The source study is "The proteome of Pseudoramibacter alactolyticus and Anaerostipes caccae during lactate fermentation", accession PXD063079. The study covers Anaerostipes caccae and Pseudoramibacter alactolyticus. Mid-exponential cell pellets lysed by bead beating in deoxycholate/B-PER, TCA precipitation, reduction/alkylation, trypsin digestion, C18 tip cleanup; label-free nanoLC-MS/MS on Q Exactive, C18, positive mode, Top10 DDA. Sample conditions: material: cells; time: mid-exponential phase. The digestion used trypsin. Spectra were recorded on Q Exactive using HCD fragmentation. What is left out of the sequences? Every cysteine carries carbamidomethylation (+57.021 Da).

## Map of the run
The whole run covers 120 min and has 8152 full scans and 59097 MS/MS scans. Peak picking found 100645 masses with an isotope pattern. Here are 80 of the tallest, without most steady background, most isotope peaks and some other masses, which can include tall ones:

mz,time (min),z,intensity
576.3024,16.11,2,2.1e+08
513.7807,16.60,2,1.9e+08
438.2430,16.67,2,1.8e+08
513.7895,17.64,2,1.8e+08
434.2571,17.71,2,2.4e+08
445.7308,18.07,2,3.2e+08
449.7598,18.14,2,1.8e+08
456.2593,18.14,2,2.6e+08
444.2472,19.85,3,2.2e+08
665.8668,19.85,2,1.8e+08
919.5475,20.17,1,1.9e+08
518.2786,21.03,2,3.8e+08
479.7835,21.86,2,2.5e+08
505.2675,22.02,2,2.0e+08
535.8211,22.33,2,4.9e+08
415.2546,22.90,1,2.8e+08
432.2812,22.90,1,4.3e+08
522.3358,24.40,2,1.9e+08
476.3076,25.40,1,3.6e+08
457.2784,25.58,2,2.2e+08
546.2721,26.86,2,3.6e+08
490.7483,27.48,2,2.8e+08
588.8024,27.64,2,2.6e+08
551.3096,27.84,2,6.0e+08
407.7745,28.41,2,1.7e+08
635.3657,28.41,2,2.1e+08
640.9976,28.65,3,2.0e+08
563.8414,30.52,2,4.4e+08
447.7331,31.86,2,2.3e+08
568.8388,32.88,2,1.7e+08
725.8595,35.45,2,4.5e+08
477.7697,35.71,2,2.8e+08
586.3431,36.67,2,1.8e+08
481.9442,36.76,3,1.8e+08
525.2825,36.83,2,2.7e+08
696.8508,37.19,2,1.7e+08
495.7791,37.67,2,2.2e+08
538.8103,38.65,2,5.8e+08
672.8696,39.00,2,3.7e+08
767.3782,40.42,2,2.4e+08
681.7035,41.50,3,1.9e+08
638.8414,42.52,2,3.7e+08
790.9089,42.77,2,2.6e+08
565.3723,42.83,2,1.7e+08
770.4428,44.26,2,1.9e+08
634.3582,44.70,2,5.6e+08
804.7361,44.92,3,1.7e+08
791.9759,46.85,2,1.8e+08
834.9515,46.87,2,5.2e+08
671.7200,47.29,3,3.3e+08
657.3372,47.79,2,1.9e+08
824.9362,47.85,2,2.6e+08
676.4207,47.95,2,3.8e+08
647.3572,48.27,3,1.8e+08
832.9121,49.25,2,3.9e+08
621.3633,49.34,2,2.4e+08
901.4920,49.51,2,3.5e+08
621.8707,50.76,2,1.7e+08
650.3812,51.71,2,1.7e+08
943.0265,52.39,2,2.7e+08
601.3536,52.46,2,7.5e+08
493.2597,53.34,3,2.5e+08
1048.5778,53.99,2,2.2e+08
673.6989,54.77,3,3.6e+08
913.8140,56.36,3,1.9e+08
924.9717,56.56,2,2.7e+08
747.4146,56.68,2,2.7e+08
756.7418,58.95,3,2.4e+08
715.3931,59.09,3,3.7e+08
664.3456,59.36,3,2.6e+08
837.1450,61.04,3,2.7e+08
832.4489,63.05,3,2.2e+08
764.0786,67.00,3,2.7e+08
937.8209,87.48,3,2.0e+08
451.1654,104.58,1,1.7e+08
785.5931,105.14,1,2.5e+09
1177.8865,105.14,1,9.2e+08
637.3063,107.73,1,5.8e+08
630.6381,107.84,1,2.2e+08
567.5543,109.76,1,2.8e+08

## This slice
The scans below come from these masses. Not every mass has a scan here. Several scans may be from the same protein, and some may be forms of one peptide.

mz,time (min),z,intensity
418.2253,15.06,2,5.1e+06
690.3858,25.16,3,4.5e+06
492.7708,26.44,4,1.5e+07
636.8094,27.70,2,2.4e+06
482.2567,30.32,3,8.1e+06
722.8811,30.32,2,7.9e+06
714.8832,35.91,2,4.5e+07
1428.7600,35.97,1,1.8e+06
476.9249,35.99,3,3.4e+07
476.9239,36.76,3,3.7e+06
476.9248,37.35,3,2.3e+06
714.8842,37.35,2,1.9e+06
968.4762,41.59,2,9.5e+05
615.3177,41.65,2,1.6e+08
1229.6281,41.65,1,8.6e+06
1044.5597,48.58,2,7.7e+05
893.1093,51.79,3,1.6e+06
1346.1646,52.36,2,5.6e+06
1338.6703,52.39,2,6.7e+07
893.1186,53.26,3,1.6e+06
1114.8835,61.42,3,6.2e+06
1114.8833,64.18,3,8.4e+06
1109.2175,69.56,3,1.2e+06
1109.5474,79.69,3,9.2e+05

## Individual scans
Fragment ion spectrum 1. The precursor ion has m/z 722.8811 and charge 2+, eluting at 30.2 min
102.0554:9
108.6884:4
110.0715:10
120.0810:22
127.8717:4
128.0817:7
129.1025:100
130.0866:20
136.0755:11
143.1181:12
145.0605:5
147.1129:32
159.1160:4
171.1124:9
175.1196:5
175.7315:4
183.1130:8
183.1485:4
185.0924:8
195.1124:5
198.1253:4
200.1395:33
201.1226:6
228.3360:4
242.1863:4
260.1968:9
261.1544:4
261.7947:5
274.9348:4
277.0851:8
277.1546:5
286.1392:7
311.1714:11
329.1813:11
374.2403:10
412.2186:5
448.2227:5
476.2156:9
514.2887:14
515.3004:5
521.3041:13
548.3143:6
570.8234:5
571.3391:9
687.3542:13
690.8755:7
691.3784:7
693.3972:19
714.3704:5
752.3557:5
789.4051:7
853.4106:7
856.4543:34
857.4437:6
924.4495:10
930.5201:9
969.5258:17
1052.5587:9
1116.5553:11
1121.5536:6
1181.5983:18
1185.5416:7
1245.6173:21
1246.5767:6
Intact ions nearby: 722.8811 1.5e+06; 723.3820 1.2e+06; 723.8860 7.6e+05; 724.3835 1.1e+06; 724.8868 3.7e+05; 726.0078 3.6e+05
Annotated peaks:
147.1129 y(1) +K
260.1968 y(2) +I
374.2403 y(3) +N
521.3041 y(4) +F
693.3972 y(6) +TA
856.4543 y(7) +Y
969.5258 y(8) +I
1116.5553 y(9) +M[+15.9949]
1245.6173 y(10) +E
687.3542 y(11)++ +K
200.1395 b(2) +AK
329.1813 b(3) +E
476.2156 b(4) +M[+15.9949]
752.3557 b(6) +IY
853.4106 b(7) +T
924.4495 b(8) +A
1185.5416 b(10) +FN
129.1025 y(1)-H2O
130.0866 y(1)-NH3
242.1863 y(2)-H2O
183.1130 b(2)-NH3
311.1714 b(3)-H2O
412.2186 b(4)-CH4SO
1121.5536 b(10)-CH4SO
448.2227 a(4)
690.8755 p-CH4SO++
714.3704 p-NH3++
277.0851 internal-EM[+15.9949]
277.1546 internal-IY
102.0554 imm E
120.0810 imm F
136.0755 imm Y
691.3784 p-CH4SO++ isotope
Leading candidate: AKEM[+15.9949]IYTAFNIK (99%)

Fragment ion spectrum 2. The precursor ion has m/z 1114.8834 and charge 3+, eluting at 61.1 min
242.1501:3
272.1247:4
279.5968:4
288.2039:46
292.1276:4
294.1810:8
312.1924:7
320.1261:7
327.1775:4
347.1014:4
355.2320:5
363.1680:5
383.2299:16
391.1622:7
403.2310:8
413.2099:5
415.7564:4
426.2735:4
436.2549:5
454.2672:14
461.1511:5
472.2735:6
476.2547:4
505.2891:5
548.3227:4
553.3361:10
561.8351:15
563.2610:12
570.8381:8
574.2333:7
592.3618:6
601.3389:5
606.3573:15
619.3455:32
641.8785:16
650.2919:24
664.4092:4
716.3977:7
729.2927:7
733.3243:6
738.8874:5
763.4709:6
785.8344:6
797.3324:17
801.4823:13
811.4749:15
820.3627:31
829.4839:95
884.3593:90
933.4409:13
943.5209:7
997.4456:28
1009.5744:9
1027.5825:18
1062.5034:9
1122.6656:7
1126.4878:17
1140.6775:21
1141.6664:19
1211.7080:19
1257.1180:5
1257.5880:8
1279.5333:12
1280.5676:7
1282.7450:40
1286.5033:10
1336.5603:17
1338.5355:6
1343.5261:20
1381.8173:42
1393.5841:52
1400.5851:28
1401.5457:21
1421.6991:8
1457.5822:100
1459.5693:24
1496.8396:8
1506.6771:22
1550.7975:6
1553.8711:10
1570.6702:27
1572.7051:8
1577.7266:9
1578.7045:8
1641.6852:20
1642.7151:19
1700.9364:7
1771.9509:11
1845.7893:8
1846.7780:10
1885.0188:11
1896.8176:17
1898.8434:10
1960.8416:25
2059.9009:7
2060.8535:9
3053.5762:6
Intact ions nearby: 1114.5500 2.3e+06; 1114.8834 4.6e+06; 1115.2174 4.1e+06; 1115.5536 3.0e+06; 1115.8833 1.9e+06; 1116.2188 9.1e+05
Annotated peaks:
288.2039 y(2) +IR
403.2310 y(3) +D
563.2610 y(4) +C
650.2919 y(5) +S
797.3324 y(6) +M[+15.9949]
884.3593 y(7) +S
997.4456 y(8) +I
1126.4878 y(9) +E
1286.5033 y(10) +C
1343.5261 y(11) +G
1400.5851 y(12) +G
1457.5822 y(13) +G
729.2927 y(13)++
1570.6702 y(14) +L
785.8344 y(14)++
1641.6852 y(15) +A
1845.7893 y(17) +GF
1960.8416 y(18) +N[+0.9840]
2059.9009 y(19) +V
472.2735 b(4)
619.3455 b(5) +F
716.3977 b(6) +P
829.4839 b(7) +I
1027.5825 b(9) +PT
1140.6775 b(10) +I
570.8381 b(10)++
1211.7080 b(11) +A
606.3573 b(11)++
1282.7450 b(12) +A
641.8785 b(12)++
1381.8173 b(13) +V
1496.8396 b(14) +N[+0.9840]
1553.8711 b(15) +G
1700.9364 b(16) +F
1771.9509 b(17) +A
1885.0188 b(18) +L
820.3627 y(7)-CH4SO
1336.5603 y(12)-CH4SO
1393.5841 y(13)-CH4SO
1506.6771 y(14)-CH4SO
1896.8176 y(18)-CH4SO
454.2672 b(4)-H2O
601.3389 b(5)-H2O
811.4749 b(7)-H2O
1009.5744 b(9)-H2O
505.2891 b(9)-H2O++
1122.6656 b(10)-H2O
561.8351 b(10)-H2O++
242.1501 internal-AAV
272.1247 internal-VN[+0.9840]G
294.1810 internal-IPT-H2O
312.1924 internal-IPT
320.1261 internal-N[+0.9840]GF
347.1014 internal-GCE
355.2320 internal-IAAV
383.2299 internal-PTIA
391.1622 internal-N[+0.9840]GFA
553.3361 internal-PTIAAV
1846.7780 y(17) isotope
Leading candidate: KLETFPIPTIAAVN[+0.9840]GFALGGGCEISM[+15.9949]SCDIR selected as M+1 (90%)

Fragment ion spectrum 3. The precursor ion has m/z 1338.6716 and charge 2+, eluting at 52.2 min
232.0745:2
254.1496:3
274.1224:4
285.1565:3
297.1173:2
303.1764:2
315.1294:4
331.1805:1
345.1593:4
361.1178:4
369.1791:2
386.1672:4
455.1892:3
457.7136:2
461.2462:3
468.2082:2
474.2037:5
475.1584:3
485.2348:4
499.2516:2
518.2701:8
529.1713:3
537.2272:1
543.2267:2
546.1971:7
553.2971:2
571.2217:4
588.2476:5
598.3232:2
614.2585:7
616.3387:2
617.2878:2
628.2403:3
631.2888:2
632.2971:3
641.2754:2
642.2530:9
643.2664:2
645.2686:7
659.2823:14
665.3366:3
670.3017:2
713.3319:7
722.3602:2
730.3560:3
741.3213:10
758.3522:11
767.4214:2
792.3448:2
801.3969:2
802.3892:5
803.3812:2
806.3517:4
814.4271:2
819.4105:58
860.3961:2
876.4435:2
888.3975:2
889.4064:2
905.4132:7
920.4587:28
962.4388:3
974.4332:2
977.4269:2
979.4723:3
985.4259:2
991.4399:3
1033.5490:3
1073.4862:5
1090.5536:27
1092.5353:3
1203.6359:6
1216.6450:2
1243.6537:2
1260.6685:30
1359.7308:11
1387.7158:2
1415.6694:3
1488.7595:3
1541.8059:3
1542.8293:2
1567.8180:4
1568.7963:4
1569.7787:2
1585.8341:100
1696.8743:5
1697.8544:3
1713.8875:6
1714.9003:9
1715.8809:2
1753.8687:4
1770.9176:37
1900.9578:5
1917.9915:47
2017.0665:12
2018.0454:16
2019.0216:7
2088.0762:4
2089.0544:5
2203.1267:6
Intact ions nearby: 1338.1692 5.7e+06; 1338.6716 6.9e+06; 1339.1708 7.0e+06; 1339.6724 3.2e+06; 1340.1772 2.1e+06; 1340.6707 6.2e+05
Annotated peaks:
303.1764 y(2) +QR
461.2462 y(4) +GT
518.2701 y(5) +G
665.3366 y(6) +F
722.3602 y(7) +G
819.4105 y(8) +P
920.4587 y(9) +T
1033.5490 y(10) +I
1090.5536 y(11) +G
1203.6359 y(12) +L
1260.6685 y(13) +G
1359.7308 y(14) +V
1488.7595 y(15) +E
1585.8341 y(16) +P
1713.8875 y(17) +Q
1770.9176 y(18) +G
1917.9915 y(19) +F
2017.0665 y(20) +V
2088.0762 y(21) +A
274.1224 b(2) +LC
345.1593 b(3) +A
474.2037 b(4) +E
588.2476 b(5) +N
659.2823 b(6) +A
758.3522 b(7) +V
905.4132 b(8) +F
962.4388 b(9) +G
1415.6694 b(13)
801.3969 y(8)-H2O
802.3892 y(8)-NH3
1243.6537 y(13)-NH3
1567.8180 y(16)-H2O
1568.7963 y(16)-NH3
1696.8743 y(17)-NH3
1753.8687 y(18)-NH3
1900.9578 y(19)-NH3
571.2217 b(5)-NH3
641.2754 b(6)-H2O
642.2530 b(6)-NH3
741.3213 b(7)-NH3
888.3975 b(8)-NH3
1073.4862 b(10)-NH3
631.2888 a(6)
730.3560 a(7)
232.0745 internal-CA
285.1565 internal-NAV
297.1173 internal-AEN-H2O
315.1294 internal-AEN
361.1178 internal-CAE
386.1672 internal-AENA
475.1584 internal-CAEN
553.2971 internal-PEVGLG
632.2971 a(6) isotope
889.4064 b(8)-NH3 isotope
1714.9003 y(17) isotope
Leading candidate: LCAENAVFGQPEVGLGITPGFGGTQR selected as M+1 (99%)

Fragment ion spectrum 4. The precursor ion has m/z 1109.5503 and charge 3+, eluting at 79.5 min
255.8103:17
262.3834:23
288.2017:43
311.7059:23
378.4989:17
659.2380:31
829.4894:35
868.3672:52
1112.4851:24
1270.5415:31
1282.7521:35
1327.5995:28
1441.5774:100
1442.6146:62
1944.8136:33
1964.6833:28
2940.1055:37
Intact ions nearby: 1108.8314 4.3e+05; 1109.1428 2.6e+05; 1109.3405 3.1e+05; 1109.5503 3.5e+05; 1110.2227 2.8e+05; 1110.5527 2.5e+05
Annotated peaks:
288.2017 y(2) +IR
868.3672 y(7)
1270.5415 y(10) +CEI
1441.5774 y(13) +GGG
1944.8136 y(18)
829.4894 b(7)
1282.7521 b(12)
Leading candidate: KLETFPIPTIAAVN[+0.9840]GFALGGGCEISMSCDIR selected as M+1 (60%); alternatively something else (40%)

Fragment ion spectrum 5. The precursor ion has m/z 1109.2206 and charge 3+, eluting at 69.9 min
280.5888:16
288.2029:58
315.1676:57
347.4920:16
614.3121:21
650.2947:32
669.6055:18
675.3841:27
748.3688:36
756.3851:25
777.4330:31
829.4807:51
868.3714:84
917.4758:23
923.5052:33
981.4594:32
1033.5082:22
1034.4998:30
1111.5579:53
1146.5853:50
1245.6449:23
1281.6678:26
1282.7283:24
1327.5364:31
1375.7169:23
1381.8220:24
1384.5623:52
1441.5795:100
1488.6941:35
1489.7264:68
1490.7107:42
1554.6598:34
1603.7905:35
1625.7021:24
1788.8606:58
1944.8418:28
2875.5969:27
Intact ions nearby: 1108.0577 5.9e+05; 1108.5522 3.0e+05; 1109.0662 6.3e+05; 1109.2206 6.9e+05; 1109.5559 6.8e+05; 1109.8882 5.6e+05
Annotated peaks:
288.2029 y(2) +IR
650.2947 y(5) +SCD
868.3714 y(7) +SM
981.4594 y(8) +I
1327.5364 y(11) +GCE
1384.5623 y(12) +G
1441.5795 y(13) +G
1554.6598 y(14) +L
1625.7021 y(15) +A
1944.8418 y(18) +N[+0.9840]GF
829.4807 b(7)
1282.7283 b(12)
1381.8220 b(13) +V
777.4330 b(15)++ +N[+0.9840]G
Leading candidate: KLETFPIPTIAAVN[+0.9840]GFALGGGCEISMSCDIR (80%); alternatively KLETFPIPTIAAVNGFALGGGCEISMSCDIR selected as M+1 (10%)

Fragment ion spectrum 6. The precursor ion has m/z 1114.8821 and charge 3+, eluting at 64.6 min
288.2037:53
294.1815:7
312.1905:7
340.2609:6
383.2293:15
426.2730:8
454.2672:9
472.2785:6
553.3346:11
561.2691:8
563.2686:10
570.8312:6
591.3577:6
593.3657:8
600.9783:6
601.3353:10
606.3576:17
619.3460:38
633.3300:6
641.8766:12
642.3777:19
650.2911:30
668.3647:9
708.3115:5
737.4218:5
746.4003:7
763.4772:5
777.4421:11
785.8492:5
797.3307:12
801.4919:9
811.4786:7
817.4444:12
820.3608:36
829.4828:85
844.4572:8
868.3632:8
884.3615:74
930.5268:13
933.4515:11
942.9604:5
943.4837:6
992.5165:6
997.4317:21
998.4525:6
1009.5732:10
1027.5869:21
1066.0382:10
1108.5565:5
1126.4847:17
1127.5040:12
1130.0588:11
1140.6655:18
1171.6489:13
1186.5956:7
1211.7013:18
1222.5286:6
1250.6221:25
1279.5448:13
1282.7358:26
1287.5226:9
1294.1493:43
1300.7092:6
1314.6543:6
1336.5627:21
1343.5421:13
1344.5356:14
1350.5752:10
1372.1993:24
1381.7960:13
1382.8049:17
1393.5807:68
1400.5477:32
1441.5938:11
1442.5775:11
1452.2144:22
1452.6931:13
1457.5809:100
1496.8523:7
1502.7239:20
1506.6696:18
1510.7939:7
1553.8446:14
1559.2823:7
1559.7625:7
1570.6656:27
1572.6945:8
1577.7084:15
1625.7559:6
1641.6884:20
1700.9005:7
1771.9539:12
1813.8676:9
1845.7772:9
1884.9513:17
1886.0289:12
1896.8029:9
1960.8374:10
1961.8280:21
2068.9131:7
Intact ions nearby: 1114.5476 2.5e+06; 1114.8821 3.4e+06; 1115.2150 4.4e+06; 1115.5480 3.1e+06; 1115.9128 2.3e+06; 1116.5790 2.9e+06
Annotated peaks:
288.2037 y(2) +IR
563.2686 y(4) +CD
650.2911 y(5) +S
797.3307 y(6) +M[+15.9949]
884.3615 y(7) +S
997.4317 y(8) +I
1126.4847 y(9) +E
1343.5421 y(11) +GC
1400.5477 y(12) +G
1457.5809 y(13) +G
1570.6656 y(14) +L
785.8492 y(14)++
1641.6884 y(15) +A
1845.7772 y(17) +GF
1960.8374 y(18) +N[+0.9840]
472.2785 b(4)
619.3460 b(5) +F
829.4828 b(7) +PI
1027.5869 b(9) +PT
1140.6655 b(10) +I
570.8312 b(10)++
1211.7013 b(11) +A
606.3576 b(11)++
1282.7358 b(12) +A
641.8766 b(12)++
1381.7960 b(13) +V
1496.8523 b(14) +N[+0.9840]
1553.8446 b(15) +G
777.4421 b(15)++
1700.9005 b(16) +F
1771.9539 b(17) +A
1108.5565 b(22)++
820.3608 y(7)-CH4SO
933.4515 y(8)-CH4SO
1279.5448 y(11)-CH4SO
1336.5627 y(12)-CH4SO
1393.5807 y(13)-CH4SO
1506.6696 y(14)-CH4SO
1577.7084 y(15)-CH4SO
454.2672 b(4)-H2O
601.3353 b(5)-H2O
811.4786 b(7)-H2O
1009.5732 b(9)-H2O
801.4919 a(7)
294.1815 internal-IPT-H2O
312.1905 internal-IPT
383.2293 internal-PTIA
553.3346 internal-PTIAAV
593.3657 internal-PIPTIA
642.3777 b(12)++ isotope
1344.5356 y(11) isotope
1382.8049 b(13) isotope
1961.8280 y(18) isotope
Leading candidate: KLETFPIPTIAAVN[+0.9840]GFALGGGCEISM[+15.9949]SCDIR selected as M+1 (90%)

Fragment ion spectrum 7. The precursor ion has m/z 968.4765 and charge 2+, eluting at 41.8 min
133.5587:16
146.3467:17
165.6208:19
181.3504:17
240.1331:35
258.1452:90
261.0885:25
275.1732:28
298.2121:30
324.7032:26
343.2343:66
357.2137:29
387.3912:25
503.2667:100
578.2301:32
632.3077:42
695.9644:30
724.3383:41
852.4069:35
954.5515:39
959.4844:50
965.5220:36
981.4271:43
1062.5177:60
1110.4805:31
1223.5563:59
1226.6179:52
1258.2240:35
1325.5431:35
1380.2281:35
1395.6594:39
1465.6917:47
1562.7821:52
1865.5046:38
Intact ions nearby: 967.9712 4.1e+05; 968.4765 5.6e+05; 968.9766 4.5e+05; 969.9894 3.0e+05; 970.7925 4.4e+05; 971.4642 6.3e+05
Annotated peaks:
724.3383 y(6)
852.4069 y(7) +K
965.5220 y(8) +I
1226.6179 y(10) +FN
261.0885 b(2) +EM
1062.5177 y(9)-NH3
Leading candidate: EMIYTAFNIKADEAYR selected as M+1 (80%); alternatively something else (20%)

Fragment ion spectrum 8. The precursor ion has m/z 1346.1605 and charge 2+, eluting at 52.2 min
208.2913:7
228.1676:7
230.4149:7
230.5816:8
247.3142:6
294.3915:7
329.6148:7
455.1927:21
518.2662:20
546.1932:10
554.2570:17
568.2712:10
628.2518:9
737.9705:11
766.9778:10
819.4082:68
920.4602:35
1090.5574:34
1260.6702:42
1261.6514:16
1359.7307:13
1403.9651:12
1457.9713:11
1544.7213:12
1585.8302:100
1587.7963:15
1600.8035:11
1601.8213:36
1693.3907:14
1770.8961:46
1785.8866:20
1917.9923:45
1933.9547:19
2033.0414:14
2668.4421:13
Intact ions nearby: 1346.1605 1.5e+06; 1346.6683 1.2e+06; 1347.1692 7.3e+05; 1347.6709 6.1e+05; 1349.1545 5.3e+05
Annotated peaks: no assignments
Leading candidate: no peptide assigned

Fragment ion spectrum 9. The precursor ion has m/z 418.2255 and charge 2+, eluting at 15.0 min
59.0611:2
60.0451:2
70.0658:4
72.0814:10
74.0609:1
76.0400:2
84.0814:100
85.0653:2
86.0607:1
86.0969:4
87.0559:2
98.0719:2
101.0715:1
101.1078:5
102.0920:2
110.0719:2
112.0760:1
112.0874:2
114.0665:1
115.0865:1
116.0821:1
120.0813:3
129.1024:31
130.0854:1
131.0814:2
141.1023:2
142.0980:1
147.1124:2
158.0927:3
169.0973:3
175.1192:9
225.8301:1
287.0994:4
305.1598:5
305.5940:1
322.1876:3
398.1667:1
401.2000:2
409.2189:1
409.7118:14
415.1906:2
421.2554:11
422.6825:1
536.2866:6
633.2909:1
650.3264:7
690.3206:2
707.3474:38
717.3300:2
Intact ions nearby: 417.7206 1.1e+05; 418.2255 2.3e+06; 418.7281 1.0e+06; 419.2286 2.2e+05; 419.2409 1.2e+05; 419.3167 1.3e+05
Annotated peaks:
175.1192 y(1) +R
322.1876 y(2) +F
421.2554 y(3) +V
536.2866 y(4) +D
650.3264 y(5) +N
707.3474 y(6) +G
415.1906 b(4)
158.0927 y(1)-NH3
305.1598 y(2)-NH3
690.3206 y(6)-NH3
169.0973 b(2)-NH3
398.1667 b(4)-NH3
101.1078 a(1)
409.2189 p-H2O++
409.7118 p-NH3++
287.0994 internal-GND
72.0814 imm V
84.0814 imm K-NH3
87.0559 imm N
112.0874 imm R-NH3
120.0813 imm F
Leading candidate: KGNDVFR (99%)

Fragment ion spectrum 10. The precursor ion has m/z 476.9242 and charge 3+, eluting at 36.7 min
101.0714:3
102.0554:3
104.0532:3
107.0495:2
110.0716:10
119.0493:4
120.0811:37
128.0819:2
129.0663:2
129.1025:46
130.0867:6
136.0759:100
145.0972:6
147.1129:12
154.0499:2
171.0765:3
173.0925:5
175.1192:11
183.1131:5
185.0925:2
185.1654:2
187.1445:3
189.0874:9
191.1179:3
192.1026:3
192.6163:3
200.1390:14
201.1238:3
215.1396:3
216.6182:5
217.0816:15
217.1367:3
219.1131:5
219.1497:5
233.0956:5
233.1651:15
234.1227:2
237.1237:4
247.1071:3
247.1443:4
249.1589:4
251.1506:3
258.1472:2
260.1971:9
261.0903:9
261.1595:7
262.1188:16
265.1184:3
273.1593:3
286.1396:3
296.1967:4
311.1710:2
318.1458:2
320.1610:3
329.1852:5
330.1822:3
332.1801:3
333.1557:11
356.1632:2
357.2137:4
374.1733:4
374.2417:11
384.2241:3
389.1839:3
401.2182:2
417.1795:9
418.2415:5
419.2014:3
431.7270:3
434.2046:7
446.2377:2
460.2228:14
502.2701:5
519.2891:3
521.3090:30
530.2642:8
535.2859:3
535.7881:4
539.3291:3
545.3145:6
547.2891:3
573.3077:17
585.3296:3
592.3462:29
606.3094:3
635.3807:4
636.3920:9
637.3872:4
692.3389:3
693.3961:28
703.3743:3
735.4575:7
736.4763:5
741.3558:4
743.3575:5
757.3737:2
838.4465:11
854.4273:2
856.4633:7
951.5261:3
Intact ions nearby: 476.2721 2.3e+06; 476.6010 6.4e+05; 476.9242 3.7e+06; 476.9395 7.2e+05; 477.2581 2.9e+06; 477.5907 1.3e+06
Relative to scan 1, the neutral mass is about 16.00 Da lighter. Shared peaks include that scan's b(2), b(3), y(1), y(2), y(3), y(4), y(6) and y(7). Moved by the same mass: that scan's b(4) to 460.2228.
Annotated peaks:
147.1129 y(1) +K
260.1971 y(2) +I
374.2417 y(3) +N
521.3090 y(4) +F
261.1595 y(4)++
592.3462 y(5) +A
693.3961 y(6) +T
856.4633 y(7) +Y
200.1390 b(2) +AK
329.1852 b(3) +E
460.2228 b(4) +M
573.3077 b(5) +I
129.1025 y(1)-H2O
130.0867 y(1)-NH3
357.2137 y(3)-NH3
838.4465 y(7)-H2O
951.5261 y(8)-H2O
606.3094 y(10)-H2O++
183.1131 b(2)-NH3
311.1710 b(3)-H2O
545.3145 a(5)
145.0972 internal-TA-CO
173.0925 internal-TA
191.1179 internal-AF-CO
219.1131 internal-AF
233.0956 internal-EM-CO
234.1227 internal-FN-CO
237.1237 internal-YT-CO
247.1071 internal-YT-H2O
258.1472 internal-KE
261.0903 internal-EM
262.1188 internal-FN
265.1184 internal-YT
320.1610 internal-TAF
333.1557 internal-AFN
356.1632 internal-EMI-H2O
374.1733 internal-EMI
389.1839 internal-KEM
434.2046 internal-TAFN
446.2377 internal-AFNI
502.2701 internal-KEMI
102.0554 imm E
104.0532 imm M
120.0811 imm F
136.0759 imm Y
Leading candidate: AKEMIYTAFNIK (99%)

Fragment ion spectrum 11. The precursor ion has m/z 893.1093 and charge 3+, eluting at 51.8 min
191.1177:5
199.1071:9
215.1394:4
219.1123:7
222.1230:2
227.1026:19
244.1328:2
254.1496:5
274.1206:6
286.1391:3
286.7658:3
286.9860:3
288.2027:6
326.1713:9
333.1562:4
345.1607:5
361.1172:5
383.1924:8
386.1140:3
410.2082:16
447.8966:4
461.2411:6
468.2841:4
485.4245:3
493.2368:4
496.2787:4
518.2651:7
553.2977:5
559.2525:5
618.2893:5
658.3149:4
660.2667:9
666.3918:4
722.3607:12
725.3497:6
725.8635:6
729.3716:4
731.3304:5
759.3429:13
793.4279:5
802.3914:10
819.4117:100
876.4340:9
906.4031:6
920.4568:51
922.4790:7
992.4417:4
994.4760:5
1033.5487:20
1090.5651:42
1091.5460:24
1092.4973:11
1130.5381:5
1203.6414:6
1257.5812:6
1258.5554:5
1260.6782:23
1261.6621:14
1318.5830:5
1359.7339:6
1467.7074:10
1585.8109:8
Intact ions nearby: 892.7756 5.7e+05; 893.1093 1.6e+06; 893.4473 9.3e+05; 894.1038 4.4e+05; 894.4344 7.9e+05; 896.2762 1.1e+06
Annotated peaks:
461.2411 y(4)
518.2651 y(5) +G
722.3607 y(7) +GF
819.4117 y(8) +P
410.2082 y(8)++
920.4568 y(9) +T
1033.5487 y(10) +I
1090.5651 y(11) +G
1203.6414 y(12) +L
1260.6782 y(13) +G
1359.7339 y(14) +V
1585.8109 y(16) +PE
793.4279 y(16)++
274.1206 b(2) +LC
345.1607 b(3) +A
660.2667 b(6) +EN[+0.9840]A
759.3429 b(7) +V
906.4031 b(8) +F
222.1230 y(4)-H2O++
802.3914 y(8)-NH3
199.1071 internal-TP
215.1394 internal-IT
227.1026 internal-PE
286.1391 internal-N[+0.9840]AV
326.1713 internal-PEV
333.1562 internal-FGQ
361.1172 internal-CAE
383.1924 internal-PEVG
496.2787 internal-PEVGL
553.2977 internal-PEVGLG
Leading candidate: LCAEN[+0.9840]AVFGQPEVGLGITPGFGGTQR selected as M+1 (90%)

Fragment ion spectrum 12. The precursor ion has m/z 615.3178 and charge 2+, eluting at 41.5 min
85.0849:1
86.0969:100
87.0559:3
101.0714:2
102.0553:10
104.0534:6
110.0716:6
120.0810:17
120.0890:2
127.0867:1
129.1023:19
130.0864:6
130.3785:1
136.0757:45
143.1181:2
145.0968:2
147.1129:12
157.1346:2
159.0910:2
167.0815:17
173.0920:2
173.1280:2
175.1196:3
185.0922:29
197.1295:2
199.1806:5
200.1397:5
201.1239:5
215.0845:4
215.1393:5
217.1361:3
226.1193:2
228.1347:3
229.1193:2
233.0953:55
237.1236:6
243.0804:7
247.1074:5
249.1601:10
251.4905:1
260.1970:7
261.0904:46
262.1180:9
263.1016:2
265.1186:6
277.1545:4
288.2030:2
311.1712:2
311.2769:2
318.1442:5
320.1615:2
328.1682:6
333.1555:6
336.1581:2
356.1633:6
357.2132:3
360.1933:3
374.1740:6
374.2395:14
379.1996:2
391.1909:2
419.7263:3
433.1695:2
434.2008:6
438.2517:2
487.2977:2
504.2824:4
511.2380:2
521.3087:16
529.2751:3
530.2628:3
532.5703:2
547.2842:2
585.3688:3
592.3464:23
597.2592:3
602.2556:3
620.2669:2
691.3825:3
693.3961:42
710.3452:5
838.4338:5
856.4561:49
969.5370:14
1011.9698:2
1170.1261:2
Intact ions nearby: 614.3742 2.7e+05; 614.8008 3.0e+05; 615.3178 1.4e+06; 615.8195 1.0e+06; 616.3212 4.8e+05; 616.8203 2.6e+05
Compared with scan 10, this peptide measures about 199.13 Da lighter. The peaks in common include that scan's y(1), y(2), y(3), y(4), y(5), y(6) and y(7). Shifted by that mass: that scan's b(4) to 261.0904 (b(2) here), b(5) to 374.1740 (b(3) here).
Annotated peaks:
147.1129 y(1) +K
260.1970 y(2) +I
374.2395 y(3) +N
521.3087 y(4) +F
592.3464 y(5) +A
693.3961 y(6) +T
856.4561 y(7) +Y
969.5370 y(8) +I
261.0904 b(2) +EM
374.1740 b(3) +I
129.1023 y(1)-H2O
130.0864 y(1)-NH3
357.2132 y(3)-NH3
504.2824 y(4)-NH3
419.7263 y(7)-H2O++
243.0804 b(2)-H2O
356.1633 b(3)-H2O
102.0553 a(1)
233.0953 a(2)
145.0968 internal-TA-CO
173.0920 internal-TA
200.1397 internal-NI-CO
228.1347 internal-NI
237.1236 internal-YT-CO
247.1074 internal-YT-H2O
249.1601 internal-IY-CO
262.1180 internal-FN
265.1186 internal-YT
277.1545 internal-IY
318.1442 internal-YTA-H2O
320.1615 internal-TAF
333.1555 internal-AFN
336.1581 internal-YTA
434.2008 internal-TAFN
86.0969 imm L/I
87.0559 imm N
104.0534 imm M
120.0810 imm F
136.0757 imm Y
Leading candidate: EMIYTAFNIK (99%)

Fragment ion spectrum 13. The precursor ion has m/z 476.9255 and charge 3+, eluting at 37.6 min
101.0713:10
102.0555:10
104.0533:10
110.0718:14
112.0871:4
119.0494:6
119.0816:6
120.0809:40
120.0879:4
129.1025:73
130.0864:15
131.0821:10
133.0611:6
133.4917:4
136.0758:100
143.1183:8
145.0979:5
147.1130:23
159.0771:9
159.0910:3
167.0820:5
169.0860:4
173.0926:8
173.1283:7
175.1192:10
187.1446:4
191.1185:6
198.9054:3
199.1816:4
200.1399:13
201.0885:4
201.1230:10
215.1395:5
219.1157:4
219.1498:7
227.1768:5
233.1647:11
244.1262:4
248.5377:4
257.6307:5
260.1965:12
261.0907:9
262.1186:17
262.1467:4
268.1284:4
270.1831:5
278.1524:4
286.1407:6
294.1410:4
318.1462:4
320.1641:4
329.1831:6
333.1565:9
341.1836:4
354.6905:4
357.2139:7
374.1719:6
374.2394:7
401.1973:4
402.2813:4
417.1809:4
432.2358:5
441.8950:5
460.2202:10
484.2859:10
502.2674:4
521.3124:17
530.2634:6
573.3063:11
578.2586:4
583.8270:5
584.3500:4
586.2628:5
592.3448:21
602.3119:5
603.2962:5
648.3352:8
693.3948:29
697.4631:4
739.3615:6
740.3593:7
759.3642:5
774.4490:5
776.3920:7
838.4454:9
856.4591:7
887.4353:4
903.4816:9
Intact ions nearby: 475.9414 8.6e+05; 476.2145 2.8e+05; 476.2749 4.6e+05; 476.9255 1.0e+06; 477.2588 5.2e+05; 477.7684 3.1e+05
Same precursor as scan 10. Recurring here: that scan's b(5), y(1), y(2), y(3), y(4), y(5), y(6) and y(7).
Annotated peaks:
147.1130 y(1) +K
260.1965 y(2) +I
374.2394 y(3) +N
521.3124 y(4) +F
592.3448 y(5) +A
693.3948 y(6) +T
856.4591 y(7) +Y
200.1399 b(2) +AK
329.1831 b(3) +E
460.2202 b(4) +M
573.3063 b(5) +I
129.1025 y(1)-H2O
130.0864 y(1)-NH3
357.2139 y(3)-NH3
838.4454 y(7)-H2O
278.1524 b(5)-H2O++
145.0979 internal-TA-CO
173.0926 internal-TA
261.0907 internal-EM
262.1186 internal-FN
333.1565 internal-AFN
374.1719 internal-EMI
502.2674 internal-KEMI
102.0555 imm E
104.0533 imm M
120.0809 imm F
136.0758 imm Y
Leading candidate: AKEMIYTAFNIK (99%)

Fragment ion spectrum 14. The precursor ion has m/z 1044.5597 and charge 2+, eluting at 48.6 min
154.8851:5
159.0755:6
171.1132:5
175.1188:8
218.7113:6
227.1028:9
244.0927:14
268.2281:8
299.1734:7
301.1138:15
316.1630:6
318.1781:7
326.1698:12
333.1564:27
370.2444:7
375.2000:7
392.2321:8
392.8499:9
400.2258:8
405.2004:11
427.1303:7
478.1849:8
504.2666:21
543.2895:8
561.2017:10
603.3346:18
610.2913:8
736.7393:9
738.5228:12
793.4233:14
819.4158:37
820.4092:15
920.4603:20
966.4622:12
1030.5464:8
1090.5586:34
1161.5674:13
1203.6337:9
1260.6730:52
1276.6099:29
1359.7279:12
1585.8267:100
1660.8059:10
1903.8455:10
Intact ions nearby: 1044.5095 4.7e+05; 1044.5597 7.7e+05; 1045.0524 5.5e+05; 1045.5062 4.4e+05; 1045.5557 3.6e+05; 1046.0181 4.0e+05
Annotated peaks:
175.1188 y(1) +R
819.4158 y(8)
920.4603 y(9) +T
1090.5586 y(11) +GI
1203.6337 y(12) +L
1260.6730 y(13) +G
1359.7279 y(14) +V
1585.8267 y(16) +PE
793.4233 y(16)++
171.1132 b(2) +AV
318.1781 b(3) +F
375.2000 b(4) +G
159.0755 internal-GT
227.1028 internal-PE
326.1698 internal-PEV
333.1564 internal-FGQ
Leading candidate: AVFGQPEVGLGITPGFGGTQR (90%)

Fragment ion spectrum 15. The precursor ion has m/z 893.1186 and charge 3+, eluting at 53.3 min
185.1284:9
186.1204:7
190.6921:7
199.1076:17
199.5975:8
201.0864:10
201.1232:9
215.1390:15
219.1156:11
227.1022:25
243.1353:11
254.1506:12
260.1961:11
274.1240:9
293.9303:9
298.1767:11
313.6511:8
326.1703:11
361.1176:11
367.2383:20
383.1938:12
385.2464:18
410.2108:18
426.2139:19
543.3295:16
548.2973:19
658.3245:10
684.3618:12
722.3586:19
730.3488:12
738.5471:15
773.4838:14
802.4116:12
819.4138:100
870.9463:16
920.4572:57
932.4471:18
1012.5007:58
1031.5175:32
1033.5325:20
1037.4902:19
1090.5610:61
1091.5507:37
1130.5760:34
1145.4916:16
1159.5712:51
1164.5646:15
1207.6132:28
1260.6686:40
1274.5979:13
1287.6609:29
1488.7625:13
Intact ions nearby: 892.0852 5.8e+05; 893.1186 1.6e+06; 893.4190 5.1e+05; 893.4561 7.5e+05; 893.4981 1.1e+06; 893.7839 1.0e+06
Annotated peaks:
722.3586 y(7)
819.4138 y(8) +P
410.2108 y(8)++
920.4572 y(9) +T
1033.5325 y(10) +I
1090.5610 y(11) +G
1260.6686 y(13) +GL
1488.7625 y(15) +EV
274.1240 b(2) +LC
326.1703 internal-PEV
361.1176 internal-CAE
383.1938 internal-PEVG
385.2464 internal-LGIT
Leading candidate: LCAENAVFGQPEVGLGITPGFGGTQR selected as M+2 (90%)

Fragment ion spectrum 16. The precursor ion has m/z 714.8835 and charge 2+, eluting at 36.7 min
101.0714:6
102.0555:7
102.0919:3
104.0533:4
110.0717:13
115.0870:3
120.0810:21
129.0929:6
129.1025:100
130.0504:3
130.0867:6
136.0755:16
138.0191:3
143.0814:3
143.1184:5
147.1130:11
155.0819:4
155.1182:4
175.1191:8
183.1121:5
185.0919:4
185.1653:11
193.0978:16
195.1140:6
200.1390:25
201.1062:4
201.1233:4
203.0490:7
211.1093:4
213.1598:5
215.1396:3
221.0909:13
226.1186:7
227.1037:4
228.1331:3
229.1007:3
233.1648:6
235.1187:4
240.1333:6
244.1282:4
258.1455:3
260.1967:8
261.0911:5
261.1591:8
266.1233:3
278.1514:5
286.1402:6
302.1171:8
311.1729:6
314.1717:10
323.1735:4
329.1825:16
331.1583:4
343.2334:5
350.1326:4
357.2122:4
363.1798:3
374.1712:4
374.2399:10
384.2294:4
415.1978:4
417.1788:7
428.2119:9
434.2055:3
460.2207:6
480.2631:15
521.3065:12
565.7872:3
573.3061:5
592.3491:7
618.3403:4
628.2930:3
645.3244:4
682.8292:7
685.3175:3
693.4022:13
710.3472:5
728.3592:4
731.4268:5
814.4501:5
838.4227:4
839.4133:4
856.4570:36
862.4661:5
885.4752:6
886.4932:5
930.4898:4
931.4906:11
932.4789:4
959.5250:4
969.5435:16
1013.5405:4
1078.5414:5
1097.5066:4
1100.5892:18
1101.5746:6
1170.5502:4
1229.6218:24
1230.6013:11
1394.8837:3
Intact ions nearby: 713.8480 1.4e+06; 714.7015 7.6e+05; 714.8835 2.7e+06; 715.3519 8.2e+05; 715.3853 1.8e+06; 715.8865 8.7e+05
The same neutral mass as scan 10, at another charge and at about the same time. Shared peaks include that scan's b(5), y(1), y(2), y(3), y(4), y(5), y(6) and y(7).
Annotated peaks:
147.1130 y(1) +K
260.1967 y(2) +I
374.2399 y(3) +N
521.3065 y(4) +F
592.3491 y(5) +A
693.4022 y(6) +T
856.4570 y(7) +Y
969.5435 y(8) +I
1100.5892 y(9) +M
1229.6218 y(10) +E
200.1390 b(2) +AK
329.1825 b(3) +E
460.2207 b(4) +M
573.3061 b(5) +I
129.1025 y(1)-H2O
130.0867 y(1)-NH3
357.2122 y(3)-NH3
183.1121 b(2)-NH3
311.1729 b(3)-H2O
434.2055 internal-TAFN
102.0555 imm E
104.0533 imm M
120.0810 imm F
136.0755 imm Y
Leading candidate: AKEMIYTAFNIK (99%)

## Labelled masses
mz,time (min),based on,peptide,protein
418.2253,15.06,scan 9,KGNDVFR,crt
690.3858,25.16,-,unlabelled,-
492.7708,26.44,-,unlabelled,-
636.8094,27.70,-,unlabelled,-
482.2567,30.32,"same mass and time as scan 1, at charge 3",AKEM[+15.9949]IYTAFNIK,crt
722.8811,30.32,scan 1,AKEM[+15.9949]IYTAFNIK,crt
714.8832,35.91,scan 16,AKEMIYTAFNIK,crt
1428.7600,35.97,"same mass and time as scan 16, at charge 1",AKEMIYTAFNIK,crt
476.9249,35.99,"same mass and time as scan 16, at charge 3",AKEMIYTAFNIK,crt
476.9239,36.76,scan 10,AKEMIYTAFNIK,crt
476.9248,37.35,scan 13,AKEMIYTAFNIK,crt
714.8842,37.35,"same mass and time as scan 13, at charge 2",AKEMIYTAFNIK,crt
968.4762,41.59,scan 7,EMIYTAFNIKADEAYR selected as M+1 (uncertain),"crt, if the peptide is right"
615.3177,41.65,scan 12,EMIYTAFNIK,crt
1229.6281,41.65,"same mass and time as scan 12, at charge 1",EMIYTAFNIK,crt
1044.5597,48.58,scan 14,AVFGQPEVGLGITPGFGGTQR,crt
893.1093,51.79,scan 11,LCAEN[+0.9840]AVFGQPEVGLGITPGFGGTQR selected as M+1,crt
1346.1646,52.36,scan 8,unlabelled,-
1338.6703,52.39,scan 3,LCAENAVFGQPEVGLGITPGFGGTQR selected as M+1,crt
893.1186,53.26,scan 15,LCAENAVFGQPEVGLGITPGFGGTQR selected as M+2,crt
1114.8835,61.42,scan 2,KLETFPIPTIAAVN[+0.9840]GFALGGGCEISM[+15.9949]SCDIR selected as M+1,crt
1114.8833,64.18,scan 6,KLETFPIPTIAAVN[+0.9840]GFALGGGCEISM[+15.9949]SCDIR selected as M+1,crt
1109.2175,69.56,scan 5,KLETFPIPTIAAVN[+0.9840]GFALGGGCEISMSCDIR (uncertain),crt
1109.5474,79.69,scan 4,KLETFPIPTIAAVN[+0.9840]GFALGGGCEISMSCDIR selected as M+1 (uncertain),"crt, if the peptide is right"

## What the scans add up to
- Scans 1, 2, 3, 5, 6, 9, 10, 11, 12, 13, 14, 15 and 16: 6 peptides of short-chain-enoyl-CoA hydratase (crt, B0M9N3, Anaerostipes caccae). These scans cover residues 82-145 and 155-166 of its 258 residues. Scans 4 and 7 may belong here too.